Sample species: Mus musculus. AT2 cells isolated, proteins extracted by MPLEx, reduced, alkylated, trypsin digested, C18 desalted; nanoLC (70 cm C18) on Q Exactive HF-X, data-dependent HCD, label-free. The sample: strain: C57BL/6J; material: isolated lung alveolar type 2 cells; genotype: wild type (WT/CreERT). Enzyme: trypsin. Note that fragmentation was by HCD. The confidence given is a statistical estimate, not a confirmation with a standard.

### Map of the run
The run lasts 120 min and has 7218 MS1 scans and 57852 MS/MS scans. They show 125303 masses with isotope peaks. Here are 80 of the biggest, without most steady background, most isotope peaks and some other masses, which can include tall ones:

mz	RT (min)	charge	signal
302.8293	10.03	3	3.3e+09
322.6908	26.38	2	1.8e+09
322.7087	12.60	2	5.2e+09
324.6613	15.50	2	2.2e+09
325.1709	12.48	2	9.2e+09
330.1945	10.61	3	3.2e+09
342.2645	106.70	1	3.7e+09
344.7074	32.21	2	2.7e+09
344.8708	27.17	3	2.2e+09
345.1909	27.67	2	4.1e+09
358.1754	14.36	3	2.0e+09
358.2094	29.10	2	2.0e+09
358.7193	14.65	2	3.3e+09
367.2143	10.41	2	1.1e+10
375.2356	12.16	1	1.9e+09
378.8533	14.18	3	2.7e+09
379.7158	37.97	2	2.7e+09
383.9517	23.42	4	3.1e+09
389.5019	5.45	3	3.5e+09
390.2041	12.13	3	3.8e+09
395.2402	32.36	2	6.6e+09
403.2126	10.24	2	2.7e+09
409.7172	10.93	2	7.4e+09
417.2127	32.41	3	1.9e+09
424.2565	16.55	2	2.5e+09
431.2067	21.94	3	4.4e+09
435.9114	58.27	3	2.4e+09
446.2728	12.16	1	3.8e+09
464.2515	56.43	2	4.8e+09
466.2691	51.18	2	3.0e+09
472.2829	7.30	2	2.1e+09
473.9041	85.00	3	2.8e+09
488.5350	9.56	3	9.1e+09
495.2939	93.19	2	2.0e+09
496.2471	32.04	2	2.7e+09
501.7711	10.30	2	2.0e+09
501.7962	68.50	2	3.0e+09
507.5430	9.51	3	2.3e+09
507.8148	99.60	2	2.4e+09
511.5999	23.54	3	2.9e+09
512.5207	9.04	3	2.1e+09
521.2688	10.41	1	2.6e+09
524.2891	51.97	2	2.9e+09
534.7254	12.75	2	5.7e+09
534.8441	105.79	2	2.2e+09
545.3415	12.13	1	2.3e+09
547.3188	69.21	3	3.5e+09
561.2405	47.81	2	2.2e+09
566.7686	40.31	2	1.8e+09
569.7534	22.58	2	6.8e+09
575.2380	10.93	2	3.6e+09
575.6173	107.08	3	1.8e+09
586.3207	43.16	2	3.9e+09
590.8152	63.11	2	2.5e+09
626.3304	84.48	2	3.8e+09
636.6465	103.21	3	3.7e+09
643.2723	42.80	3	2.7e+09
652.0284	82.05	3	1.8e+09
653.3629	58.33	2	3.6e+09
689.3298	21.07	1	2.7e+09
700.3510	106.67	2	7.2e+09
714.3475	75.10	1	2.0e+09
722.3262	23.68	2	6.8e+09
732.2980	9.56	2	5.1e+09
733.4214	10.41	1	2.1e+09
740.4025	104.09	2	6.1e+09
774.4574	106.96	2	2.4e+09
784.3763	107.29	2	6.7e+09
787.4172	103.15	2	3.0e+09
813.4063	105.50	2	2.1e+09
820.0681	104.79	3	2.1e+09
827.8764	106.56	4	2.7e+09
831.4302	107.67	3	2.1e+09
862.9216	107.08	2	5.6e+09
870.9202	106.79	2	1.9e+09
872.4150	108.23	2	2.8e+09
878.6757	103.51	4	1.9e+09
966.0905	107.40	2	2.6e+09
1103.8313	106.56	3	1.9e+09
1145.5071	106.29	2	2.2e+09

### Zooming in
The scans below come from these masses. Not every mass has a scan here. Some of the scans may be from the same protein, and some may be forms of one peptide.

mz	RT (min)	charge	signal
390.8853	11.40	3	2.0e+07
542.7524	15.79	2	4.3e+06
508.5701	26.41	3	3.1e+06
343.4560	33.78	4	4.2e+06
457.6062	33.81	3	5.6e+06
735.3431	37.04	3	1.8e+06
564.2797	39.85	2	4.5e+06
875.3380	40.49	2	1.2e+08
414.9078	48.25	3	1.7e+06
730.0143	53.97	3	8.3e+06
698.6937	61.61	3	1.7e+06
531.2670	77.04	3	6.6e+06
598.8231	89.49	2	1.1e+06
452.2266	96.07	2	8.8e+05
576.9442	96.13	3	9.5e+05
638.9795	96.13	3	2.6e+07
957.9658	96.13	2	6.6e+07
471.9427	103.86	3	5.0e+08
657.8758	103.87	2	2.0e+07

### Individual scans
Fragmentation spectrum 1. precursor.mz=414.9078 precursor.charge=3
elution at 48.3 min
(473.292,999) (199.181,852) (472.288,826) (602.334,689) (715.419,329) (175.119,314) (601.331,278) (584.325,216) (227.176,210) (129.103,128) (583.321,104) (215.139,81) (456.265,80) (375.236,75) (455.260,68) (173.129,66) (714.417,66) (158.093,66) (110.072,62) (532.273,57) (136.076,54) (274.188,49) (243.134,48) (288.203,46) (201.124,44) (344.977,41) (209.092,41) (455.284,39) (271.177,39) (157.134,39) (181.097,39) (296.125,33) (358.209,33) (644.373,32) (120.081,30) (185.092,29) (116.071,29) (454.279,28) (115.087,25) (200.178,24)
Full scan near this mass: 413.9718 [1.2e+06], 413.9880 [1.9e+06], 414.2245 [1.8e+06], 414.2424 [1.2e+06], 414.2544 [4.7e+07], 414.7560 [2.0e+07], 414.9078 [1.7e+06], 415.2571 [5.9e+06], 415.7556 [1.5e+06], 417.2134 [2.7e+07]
Best match: VKQELLEEVR
Match confidence: moderate, 75%
Alternatives: IFRGGLSHSLR - very weak, 10%
More than one peptide fits the precursor and some of the fragments.
Protein: Vasodilator-stimulated phosphoprotein (Vasp, P70460), if the peptide is right
Peak assignments (first sequence): y1-NH3 at 158.093, y1 at 175.119, a2 at 200.178, y2 at 274.188, y4 at 532.273

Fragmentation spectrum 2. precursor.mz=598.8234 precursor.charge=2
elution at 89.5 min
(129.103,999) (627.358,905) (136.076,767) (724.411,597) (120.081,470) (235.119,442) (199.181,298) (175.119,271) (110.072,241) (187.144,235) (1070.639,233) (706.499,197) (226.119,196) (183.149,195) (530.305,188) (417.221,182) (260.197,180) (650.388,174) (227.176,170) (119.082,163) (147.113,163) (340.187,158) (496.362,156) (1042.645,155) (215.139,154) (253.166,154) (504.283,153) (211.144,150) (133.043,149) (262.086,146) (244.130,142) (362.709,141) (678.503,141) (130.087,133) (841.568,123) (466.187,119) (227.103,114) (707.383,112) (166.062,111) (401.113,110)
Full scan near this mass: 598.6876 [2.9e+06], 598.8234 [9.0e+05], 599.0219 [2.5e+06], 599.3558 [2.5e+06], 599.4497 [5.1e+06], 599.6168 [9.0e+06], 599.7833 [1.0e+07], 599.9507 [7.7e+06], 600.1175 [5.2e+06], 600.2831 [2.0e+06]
Best match: TC[Carbamidomethyl]LLQITGYK
Match confidence: weak, 60%
Protein: ELMO domain-containing protein 2 (Elmod2, Q8BGF6), if the peptide is right
Peak assignments: y1-H2O at 129.103, y1-NH3 at 130.087, immonium C(cam) at 133.043, immonium Y at 136.076, y1 at 147.113, b2 at 262.086

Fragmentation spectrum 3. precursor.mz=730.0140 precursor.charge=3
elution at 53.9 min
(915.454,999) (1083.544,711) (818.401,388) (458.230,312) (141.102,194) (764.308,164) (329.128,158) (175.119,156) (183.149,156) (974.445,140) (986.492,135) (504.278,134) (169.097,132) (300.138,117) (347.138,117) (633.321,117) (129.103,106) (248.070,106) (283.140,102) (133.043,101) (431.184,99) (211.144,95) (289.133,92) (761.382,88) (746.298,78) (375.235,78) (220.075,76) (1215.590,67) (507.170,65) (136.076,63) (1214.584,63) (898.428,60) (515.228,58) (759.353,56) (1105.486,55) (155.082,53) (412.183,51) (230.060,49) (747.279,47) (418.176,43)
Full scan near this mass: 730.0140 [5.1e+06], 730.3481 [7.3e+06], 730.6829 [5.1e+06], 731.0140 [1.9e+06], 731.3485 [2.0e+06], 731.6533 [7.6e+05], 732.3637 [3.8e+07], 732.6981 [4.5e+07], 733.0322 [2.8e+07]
Best match: C[Carbamidomethyl]SVC[Carbamidomethyl]KEPIMPAPGQEETVR
Match confidence: very strong, 99%
Protein: Lipoma-preferred partner homolog (Lpp, Q8BFW7)
Peak assignments: a1 at 133.043, internal PA-CO at 141.102, internal PG at 155.082, internal PA at 169.097, y1 at 175.119, internal PI-CO at 183.149, internal PI at 211.144, a2 at 220.075, b2-H2O at 230.060, b2 at 248.070, internal PGQ at 283.140, internal C[Carbamidomethyl]K at 289.133, internal MPA at 300.138, b3-H2O at 329.128, b3 at 347.138, y3 at 375.235, internal PGQE at 412.183, internal C[Carbamidomethyl]KE at 418.176, b7²⁺ at 431.184, y8²⁺ at 458.230, y4 at 504.278, b4 at 507.170, internal C[Carbamidomethyl]KEP at 515.228, y5 at 633.321, b6-H2O at 746.298, b6-NH3 at 747.279, y6 at 761.382, b6 at 764.308, y7 at 818.401, y8-NH3 at 898.428, y8 at 915.454, b8 at 974.445, y9 at 986.492, y10 at 1083.544, b9 at 1105.486, y11 at 1214.584, y11 iso1 at 1215.590

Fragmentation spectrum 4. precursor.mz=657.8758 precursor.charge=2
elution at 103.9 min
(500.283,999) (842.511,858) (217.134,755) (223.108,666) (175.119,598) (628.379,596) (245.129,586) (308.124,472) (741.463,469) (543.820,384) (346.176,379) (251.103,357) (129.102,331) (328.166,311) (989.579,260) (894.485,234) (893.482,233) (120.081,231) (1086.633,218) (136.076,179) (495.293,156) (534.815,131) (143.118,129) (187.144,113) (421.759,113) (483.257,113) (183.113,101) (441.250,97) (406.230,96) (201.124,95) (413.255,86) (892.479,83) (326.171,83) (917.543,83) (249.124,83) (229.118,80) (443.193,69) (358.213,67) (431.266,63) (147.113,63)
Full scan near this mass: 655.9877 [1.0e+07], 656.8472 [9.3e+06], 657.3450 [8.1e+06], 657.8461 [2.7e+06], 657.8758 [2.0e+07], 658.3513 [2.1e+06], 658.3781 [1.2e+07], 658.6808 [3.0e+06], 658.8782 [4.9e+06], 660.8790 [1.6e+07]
Best match: LDPFTIKPLDR
Match confidence: very strong, 99%
Protein: Transketolase (Tkt, P40142)
Peak assignments: immonium F at 120.081, y1 at 175.119, a2 at 201.124, internal PF-CO at 217.134, b2 at 229.118, internal PF at 245.129, internal FT at 249.124, b3 at 326.171, internal PFT-H2O at 328.166, internal PFT at 346.176, y7²⁺ at 421.759, y4-NH3 at 483.257, y8²⁺ at 495.293, y4 at 500.283, y9-H2O²⁺ at 534.815, y9²⁺ at 543.820, y5 at 628.379, y6 at 741.463, y7 at 842.511, y8 at 989.579, y9 at 1086.633

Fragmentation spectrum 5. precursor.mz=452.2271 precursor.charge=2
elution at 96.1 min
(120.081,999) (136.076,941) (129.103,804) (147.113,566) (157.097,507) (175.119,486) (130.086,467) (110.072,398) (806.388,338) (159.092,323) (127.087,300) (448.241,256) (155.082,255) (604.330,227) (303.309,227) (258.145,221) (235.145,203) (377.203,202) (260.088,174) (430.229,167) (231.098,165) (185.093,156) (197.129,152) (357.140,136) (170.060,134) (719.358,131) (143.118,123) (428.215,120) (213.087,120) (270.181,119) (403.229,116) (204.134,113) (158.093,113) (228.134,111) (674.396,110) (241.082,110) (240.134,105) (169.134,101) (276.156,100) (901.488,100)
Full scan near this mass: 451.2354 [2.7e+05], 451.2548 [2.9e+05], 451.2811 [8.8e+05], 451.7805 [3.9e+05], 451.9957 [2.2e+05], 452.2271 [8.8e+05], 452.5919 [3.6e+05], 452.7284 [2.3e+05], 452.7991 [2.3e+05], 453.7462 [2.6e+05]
Best match: PSDGVATEK
Match confidence: very strong, 99%
Protein: Transketolase (Tkt, P40142)
Peak assignments: y1-H2O at 129.103, y1-NH3 at 130.086, y1 at 147.113, a2 at 157.097, b2 at 185.093, internal GVA at 228.134, y2-H2O at 258.145, internal SDG at 260.088, y2 at 276.156, b4 at 357.140, y3 at 377.203, y4-H2O at 430.229, y4 at 448.241, y6 at 604.330, y7 at 719.358, y8 at 806.388

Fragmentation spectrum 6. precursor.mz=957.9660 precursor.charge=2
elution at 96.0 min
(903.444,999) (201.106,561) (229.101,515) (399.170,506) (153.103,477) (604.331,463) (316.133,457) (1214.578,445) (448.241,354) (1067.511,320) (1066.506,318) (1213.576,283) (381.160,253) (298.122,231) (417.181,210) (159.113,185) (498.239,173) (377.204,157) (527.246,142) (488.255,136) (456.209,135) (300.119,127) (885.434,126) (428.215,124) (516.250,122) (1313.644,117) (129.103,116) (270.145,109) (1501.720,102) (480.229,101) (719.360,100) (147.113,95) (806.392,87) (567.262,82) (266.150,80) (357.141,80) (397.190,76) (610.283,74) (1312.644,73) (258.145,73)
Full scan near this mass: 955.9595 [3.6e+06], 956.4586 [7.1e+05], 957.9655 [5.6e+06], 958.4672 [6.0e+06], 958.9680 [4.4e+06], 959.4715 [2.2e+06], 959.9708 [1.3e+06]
Compared with scan 5, the neutral mass is about 1011.48 Da heavier. The peaks in common include scan 5's y1, y3, y4, y6, y7 and y8.
Best match: SVPMSTVFYPSDGVATEK
Match confidence: strong, 95%
Alternatives: SVPMTSVFYPSDGVATEK - very weak, 5%
The order of two neighbouring residues is in doubt.
Protein: Transketolase (Tkt, P40142)
Peak assignments (first sequence): y1-H2O at 129.103, y1 at 147.113, a2 at 159.113, y2-H2O at 258.145, b3-H2O at 266.150, internal PMS-H2O at 298.122, internal PSD at 300.119, internal PMS at 316.133, internal PSDG at 357.141, y3 at 377.204, b4-H2O at 397.190, internal PMST at 417.181, y4 at 448.241, internal PSDGV at 456.209, internal PMSTV at 516.250, internal PSDGVA at 527.246, y6 at 604.331, y7 at 719.360, y8 at 806.392, y9-H2O at 885.434, y9 at 903.444, y10 at 1066.506, y10 iso1 at 1067.511, y11 at 1213.576, y12 at 1312.644, y12 iso1 at 1313.644

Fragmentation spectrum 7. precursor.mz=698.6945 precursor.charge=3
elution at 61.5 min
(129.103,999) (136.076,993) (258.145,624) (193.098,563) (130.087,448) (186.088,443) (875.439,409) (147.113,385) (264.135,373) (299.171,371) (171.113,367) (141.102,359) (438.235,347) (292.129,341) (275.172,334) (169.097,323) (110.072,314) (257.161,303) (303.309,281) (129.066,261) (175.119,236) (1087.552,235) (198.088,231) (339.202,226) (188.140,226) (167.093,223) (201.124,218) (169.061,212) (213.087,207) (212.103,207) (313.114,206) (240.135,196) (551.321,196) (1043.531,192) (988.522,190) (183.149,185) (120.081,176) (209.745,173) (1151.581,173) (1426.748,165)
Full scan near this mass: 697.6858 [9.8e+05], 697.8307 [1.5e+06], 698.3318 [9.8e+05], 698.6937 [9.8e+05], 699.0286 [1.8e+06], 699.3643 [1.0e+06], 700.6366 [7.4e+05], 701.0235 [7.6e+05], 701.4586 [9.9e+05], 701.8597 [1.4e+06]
Best match: LGQSDPAPLQH[Carbamidomethyl]QVDIYQK
Match confidence: very weak, 35%
Protein: Transketolase (Tkt, P40142), if the peptide is right
Peak assignments: immonium H at 110.072, y1-H2O at 129.103, y1-NH3 at 130.087, immonium Y at 136.076, y1 at 147.113, b2 at 171.113, y2-H2O at 257.161, y2-NH3 at 258.145, y2 at 275.172, b3 at 299.171, internal PLQ at 339.202, y3 at 438.235, y4 at 551.321, y8 at 1087.552

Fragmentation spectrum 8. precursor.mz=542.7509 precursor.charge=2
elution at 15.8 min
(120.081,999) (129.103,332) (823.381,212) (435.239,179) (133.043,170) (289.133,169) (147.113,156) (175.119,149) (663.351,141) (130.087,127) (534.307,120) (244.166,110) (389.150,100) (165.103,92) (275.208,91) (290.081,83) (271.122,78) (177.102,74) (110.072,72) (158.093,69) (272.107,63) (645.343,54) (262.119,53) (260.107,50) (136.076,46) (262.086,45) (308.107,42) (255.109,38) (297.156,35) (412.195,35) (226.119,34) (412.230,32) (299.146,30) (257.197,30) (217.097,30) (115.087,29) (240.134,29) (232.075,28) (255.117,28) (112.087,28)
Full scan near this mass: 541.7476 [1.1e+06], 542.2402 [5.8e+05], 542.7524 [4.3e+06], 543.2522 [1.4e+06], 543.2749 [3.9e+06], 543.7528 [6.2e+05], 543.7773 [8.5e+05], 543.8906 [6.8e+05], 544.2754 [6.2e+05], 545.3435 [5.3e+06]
Best match: GGFC[Carbamidomethyl]EVC[Carbamidomethyl]KK
Match confidence: very strong, 99%
Protein: Prosaposin (Psap, Q61207)
Peak assignments: immonium F at 120.081, y1-H2O at 129.103, y1-NH3 at 130.087, immonium C(cam) at 133.043, y1 at 147.113, y2-H2O at 257.197, internal VC[Carbamidomethyl] at 260.107, internal C[Carbamidomethyl]E-CO at 262.086, b3 at 262.119, y2 at 275.208, internal C[Carbamidomethyl]K at 289.133, internal C[Carbamidomethyl]E at 290.081, internal FC[Carbamidomethyl] at 308.107, internal C[Carbamidomethyl]EV at 389.150, y6²⁺ at 412.195, y3 at 435.239, y4 at 534.307, y5-H2O at 645.343, y5 at 663.351, y6 at 823.381

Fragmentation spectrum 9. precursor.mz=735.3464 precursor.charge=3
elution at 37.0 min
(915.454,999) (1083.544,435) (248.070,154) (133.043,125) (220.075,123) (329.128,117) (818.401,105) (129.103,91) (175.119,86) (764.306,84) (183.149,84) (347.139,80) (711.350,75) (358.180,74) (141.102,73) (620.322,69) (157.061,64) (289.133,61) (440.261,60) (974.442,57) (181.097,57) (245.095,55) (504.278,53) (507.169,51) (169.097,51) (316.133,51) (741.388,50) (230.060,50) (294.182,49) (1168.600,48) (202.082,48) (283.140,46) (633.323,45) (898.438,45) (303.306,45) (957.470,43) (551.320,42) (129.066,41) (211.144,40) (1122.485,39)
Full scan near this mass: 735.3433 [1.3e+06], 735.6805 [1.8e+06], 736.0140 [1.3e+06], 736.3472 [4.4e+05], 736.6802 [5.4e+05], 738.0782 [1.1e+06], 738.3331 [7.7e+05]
Against scan 3, the neutral mass is about 16.00 Da heavier. The peaks in common include that scan's b6, b8, y1, y4, y5, y7, y8 and y10.
Best match: C[Carbamidomethyl]SVC[Carbamidomethyl]KEPIM[Oxidation]PAPGQEETVR
Match confidence: very strong, 99%
Protein: Lipoma-preferred partner homolog (Lpp, Q8BFW7)
Peak assignments: a1 at 133.043, internal PA-CO at 141.102, internal PA at 169.097, y1 at 175.119, internal PI-CO at 183.149, internal PI at 211.144, a2 at 220.075, b2-H2O at 230.060, internal M[Oxidation]P at 245.095, b2 at 248.070, internal PGQ at 283.140, internal C[Carbamidomethyl]K at 289.133, internal M[Oxidation]PA at 316.133, b3-H2O at 329.128, b3 at 347.139, internal PIM[Oxidation] at 358.180, y4 at 504.278, b4 at 507.169, y5 at 633.323, b6 at 764.306, y7 at 818.401, y8 at 915.454, b8 at 974.442, y10 at 1083.544

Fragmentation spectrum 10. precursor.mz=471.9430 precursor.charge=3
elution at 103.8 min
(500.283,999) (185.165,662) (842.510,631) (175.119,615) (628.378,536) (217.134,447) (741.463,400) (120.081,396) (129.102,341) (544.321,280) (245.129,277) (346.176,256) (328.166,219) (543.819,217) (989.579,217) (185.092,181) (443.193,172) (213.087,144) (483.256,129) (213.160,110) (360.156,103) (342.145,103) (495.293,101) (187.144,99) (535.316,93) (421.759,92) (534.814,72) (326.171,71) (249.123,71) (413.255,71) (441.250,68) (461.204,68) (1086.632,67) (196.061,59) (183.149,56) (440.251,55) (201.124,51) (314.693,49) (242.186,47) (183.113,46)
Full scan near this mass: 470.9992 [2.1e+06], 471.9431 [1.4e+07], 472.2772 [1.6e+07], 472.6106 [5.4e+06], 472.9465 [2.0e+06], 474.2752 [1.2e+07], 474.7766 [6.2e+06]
Relative to scan 4, this peptide measures about 99.07 Da heavier. The peaks in common include that scan's y5, y6, y7, y7²⁺, y8, y8²⁺, y9 and y9²⁺.
Best match: VLDPFTIKPLDR
Match confidence: very strong, 99%
Protein: Transketolase (Tkt, P40142)
Peak assignments: immonium F at 120.081, y1 at 175.119, internal DP-CO at 185.092, a2 at 185.165, internal DP at 213.087, b2 at 213.160, internal PF-CO at 217.134, internal IK at 242.186, internal PF at 245.129, internal FT at 249.123, y5²⁺ at 314.693, internal LDP at 326.171, internal PFT-H2O at 328.166, internal PFT at 346.176, internal DPF at 360.156, y7²⁺ at 421.759, internal DPFT at 461.204, y4-NH3 at 483.256, y8²⁺ at 495.293, y4 at 500.283, y9-H2O²⁺ at 534.814, y9-H2O²⁺ iso1 at 535.316, y9²⁺ at 543.819, y9²⁺ iso1 at 544.321, y5 at 628.378, y6 at 741.463, y7 at 842.510, y8 at 989.579, y9 at 1086.632

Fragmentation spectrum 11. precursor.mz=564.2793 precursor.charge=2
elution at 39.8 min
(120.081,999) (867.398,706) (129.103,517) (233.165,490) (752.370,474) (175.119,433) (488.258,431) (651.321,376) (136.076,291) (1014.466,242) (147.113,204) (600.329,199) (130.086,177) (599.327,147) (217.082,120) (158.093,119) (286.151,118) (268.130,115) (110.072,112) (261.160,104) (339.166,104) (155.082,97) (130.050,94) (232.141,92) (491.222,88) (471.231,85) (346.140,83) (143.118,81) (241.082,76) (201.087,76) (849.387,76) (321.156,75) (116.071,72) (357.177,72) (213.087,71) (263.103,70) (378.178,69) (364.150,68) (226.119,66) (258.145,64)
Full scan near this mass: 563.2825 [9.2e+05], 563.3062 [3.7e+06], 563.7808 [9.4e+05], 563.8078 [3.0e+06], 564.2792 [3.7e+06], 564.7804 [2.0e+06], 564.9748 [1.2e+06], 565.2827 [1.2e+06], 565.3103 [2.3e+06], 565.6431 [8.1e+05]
Best match: IFDTYGGAQR
Match confidence: very strong, 99%
Protein: ELMO domain-containing protein 2 (Elmod2, Q8BGF6)
Peak assignments: immonium F at 120.081, immonium Y at 136.076, y1-NH3 at 158.093, y1 at 175.119, internal DT at 217.082, a2 at 233.165, b2 at 261.160, internal FD at 263.103, y2-NH3 at 286.151, internal FDT-H2O at 346.140, internal FDT at 364.150, y5-NH3 at 471.231, y5 at 488.258, y6 at 651.321, y7 at 752.370, y8-H2O at 849.387, y8 at 867.398, y9 at 1014.466

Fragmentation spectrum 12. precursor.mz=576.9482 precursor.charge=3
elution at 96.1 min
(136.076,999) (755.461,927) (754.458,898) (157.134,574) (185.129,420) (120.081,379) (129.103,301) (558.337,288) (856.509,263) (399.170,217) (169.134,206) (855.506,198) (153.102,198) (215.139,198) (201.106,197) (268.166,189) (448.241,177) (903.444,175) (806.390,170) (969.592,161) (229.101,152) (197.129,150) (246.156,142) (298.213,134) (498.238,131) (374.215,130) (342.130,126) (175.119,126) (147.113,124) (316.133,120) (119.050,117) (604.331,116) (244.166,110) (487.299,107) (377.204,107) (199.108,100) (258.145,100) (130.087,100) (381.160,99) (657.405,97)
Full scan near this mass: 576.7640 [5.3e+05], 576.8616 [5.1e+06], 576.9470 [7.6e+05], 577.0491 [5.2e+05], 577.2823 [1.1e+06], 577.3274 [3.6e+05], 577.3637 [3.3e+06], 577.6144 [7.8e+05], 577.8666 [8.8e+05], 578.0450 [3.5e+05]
Against scan 6, this peptide measures about 186.09 Da lighter. The two peak together, so the shorter may have broken off the longer in the ion source. Recurring here: that scan's y1, y3, y4, y6, y8 and y9.
Best match: PMSTVFYPSDGVATEK
Match confidence: very strong, 99%
Protein: Transketolase (Tkt, P40142)
Peak assignments: immonium F at 120.081, y1-H2O at 129.103, y1-NH3 at 130.087, immonium Y at 136.076, y1 at 147.113, a2 at 201.106, b2 at 229.101, y2-H2O at 258.145, b3 at 316.133, y3 at 377.204, b4-H2O at 399.170, y4 at 448.241, b5-H2O at 498.238, y6 at 604.331, y8 at 806.390, y9 at 903.444

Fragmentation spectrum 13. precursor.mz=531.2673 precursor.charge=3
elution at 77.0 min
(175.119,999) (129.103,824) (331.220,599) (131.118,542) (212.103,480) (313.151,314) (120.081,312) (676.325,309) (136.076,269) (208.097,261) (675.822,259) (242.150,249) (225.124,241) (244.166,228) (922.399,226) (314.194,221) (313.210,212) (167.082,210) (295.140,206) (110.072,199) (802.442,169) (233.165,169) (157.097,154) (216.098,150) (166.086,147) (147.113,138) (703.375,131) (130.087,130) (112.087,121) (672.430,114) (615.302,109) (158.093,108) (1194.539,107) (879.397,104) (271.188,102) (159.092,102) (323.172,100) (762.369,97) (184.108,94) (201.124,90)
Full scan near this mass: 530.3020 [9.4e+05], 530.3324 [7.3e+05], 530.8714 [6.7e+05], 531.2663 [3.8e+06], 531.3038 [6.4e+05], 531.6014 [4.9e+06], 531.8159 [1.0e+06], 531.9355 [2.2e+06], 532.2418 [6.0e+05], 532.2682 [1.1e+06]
Best match: IQPNTVC[Carbamidomethyl]FWDRR
Match confidence: strong, 85%
Protein: Myeloid-associated differentiation marker (Myadm, O35682)
Peak assignments: immonium R-NH3 at 112.087, immonium F at 120.081, y1-NH3 at 158.093, immonium W at 159.092, y1 at 175.119, b2-NH3 at 225.124, b2 at 242.150, internal PNT-H2O at 295.140, internal PNT at 313.151, y2-H2O at 313.210, y2-NH3 at 314.194, y2 at 331.220, y4-NH3 at 615.302, y10²⁺ at 675.822, y10²⁺ iso1 at 676.325, y5-NH3 at 762.369, y6-NH3 at 922.399

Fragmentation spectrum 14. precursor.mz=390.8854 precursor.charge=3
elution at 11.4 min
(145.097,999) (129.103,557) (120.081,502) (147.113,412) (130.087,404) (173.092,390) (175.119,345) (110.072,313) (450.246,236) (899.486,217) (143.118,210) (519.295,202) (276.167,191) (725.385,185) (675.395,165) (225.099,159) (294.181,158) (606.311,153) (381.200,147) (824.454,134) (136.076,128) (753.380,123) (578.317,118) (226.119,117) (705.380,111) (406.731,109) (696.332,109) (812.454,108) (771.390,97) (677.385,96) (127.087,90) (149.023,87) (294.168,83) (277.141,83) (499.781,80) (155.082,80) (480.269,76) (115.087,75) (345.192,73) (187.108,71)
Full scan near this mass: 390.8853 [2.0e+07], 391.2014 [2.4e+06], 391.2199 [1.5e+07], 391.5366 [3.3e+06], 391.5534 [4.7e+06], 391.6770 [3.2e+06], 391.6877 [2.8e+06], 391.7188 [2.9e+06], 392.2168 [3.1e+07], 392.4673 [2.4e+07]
Best match: TAVSHRPGAFK
Match confidence: very strong, 99%
Protein: Myeloid-derived growth factor (Mydgf, Q9CPT4)
Peak assignments: immonium H at 110.072, immonium F at 120.081, y1-H2O at 129.103, y1-NH3 at 130.087, a2 at 145.097, y1 at 147.113, b2-H2O at 155.082, b2 at 173.092, internal VS at 187.108, internal SH at 225.099, internal PGA at 226.119, internal HR at 294.168, y2 at 294.181, internal SHR at 381.200, y7²⁺ at 406.731, y8²⁺ at 450.246, internal VSHR at 480.269, y9²⁺ at 499.781, y5 at 519.295, y6 at 675.395, y7 at 812.454, y8 at 899.486

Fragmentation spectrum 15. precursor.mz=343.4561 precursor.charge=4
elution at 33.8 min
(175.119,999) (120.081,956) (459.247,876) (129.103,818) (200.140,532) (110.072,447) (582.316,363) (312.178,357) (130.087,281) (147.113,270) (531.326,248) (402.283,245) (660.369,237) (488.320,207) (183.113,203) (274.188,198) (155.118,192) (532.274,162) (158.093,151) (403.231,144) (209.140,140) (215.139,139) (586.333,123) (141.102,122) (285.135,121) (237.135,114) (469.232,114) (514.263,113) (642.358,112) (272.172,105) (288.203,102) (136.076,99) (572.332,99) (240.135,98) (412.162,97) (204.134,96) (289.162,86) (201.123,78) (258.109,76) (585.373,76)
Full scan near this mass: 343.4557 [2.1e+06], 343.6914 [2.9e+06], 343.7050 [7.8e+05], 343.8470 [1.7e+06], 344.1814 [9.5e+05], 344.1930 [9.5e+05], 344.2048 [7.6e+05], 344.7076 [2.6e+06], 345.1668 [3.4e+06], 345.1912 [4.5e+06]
Best match: VKQELLEEVRK
Match confidence: strong, 90%
Protein: Vasodilator-stimulated phosphoprotein (Vasp, P70460)
Peak assignments: y1-H2O at 129.103, y1-NH3 at 130.087, y1 at 147.113, y3 at 402.283, y4 at 531.326, y5-H2O at 642.358, y5 at 660.369

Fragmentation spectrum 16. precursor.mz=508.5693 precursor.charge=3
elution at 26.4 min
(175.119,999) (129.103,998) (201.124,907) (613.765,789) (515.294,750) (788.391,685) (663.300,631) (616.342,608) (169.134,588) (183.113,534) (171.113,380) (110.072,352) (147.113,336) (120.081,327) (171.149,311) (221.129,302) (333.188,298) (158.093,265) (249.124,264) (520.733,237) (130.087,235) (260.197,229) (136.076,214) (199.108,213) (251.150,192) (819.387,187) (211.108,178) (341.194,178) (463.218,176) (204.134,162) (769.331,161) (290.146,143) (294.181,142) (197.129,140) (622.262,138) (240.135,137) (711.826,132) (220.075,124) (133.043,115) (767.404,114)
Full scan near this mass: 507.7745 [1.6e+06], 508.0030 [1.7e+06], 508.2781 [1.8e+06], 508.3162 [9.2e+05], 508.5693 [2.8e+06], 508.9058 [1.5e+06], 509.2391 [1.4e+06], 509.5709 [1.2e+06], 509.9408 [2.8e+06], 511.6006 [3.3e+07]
Best match: TPVGEDRFC[Carbamidomethyl]EASR
Match confidence: very strong, 99%
Protein: 182 kDa tankyrase-1-binding protein (Tnks1bp1, P58871)
Peak assignments: immonium F at 120.081, immonium C(cam) at 133.043, y1-NH3 at 158.093, a2 at 171.113, y1 at 175.119, b2 at 199.108, y3 at 333.188, y7²⁺ at 463.218, y8²⁺ at 520.733, y10²⁺ at 613.765, y5 at 622.262, y11²⁺ at 663.300, y12²⁺ at 711.826, y6 at 769.331

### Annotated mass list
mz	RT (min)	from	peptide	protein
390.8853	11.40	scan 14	TAVSHRPGAFK	Mydgf
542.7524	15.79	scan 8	GGFC[Carbamidomethyl]EVC[Carbamidomethyl]KK	Psap
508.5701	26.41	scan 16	TPVGEDRFC[Carbamidomethyl]EASR	Tnks1bp1
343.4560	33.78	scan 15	VKQELLEEVRK	Vasp
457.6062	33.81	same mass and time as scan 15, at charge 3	VKQELLEEVRK	Vasp
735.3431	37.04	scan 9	C[Carbamidomethyl]SVC[Carbamidomethyl]KEPIM[Oxidation]PAPGQEETVR	Lpp
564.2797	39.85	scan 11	IFDTYGGAQR	Elmod2
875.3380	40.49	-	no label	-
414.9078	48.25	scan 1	VKQELLEEVR (uncertain)	Vasp, if the peptide is right
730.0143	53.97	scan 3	C[Carbamidomethyl]SVC[Carbamidomethyl]KEPIMPAPGQEETVR	Lpp
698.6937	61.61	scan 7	LGQSDPAPLQH[Carbamidomethyl]QVDIYQK (only a guess)	Tkt, if the peptide is right
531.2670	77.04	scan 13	IQPNTVC[Carbamidomethyl]FWDRR	Myadm
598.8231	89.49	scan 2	TC[Carbamidomethyl]LLQITGYK (uncertain)	Elmod2, if the peptide is right
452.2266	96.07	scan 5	PSDGVATEK	Tkt
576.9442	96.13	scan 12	PMSTVFYPSDGVATEK	Tkt
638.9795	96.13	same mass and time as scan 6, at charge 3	SVPMSTVFYPSDGVATEK	Tkt
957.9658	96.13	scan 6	SVPMSTVFYPSDGVATEK	Tkt
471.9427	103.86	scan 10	VLDPFTIKPLDR	Tkt
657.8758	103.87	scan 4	LDPFTIKPLDR	Tkt

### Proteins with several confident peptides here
- Scans 4, 5, 6, 10 and 12: 5 peptides of Transketolase (Tkt, P40142). These scans cover residues 439-456 and 531-542 of its 623 residues. Scan 7 may belong here too.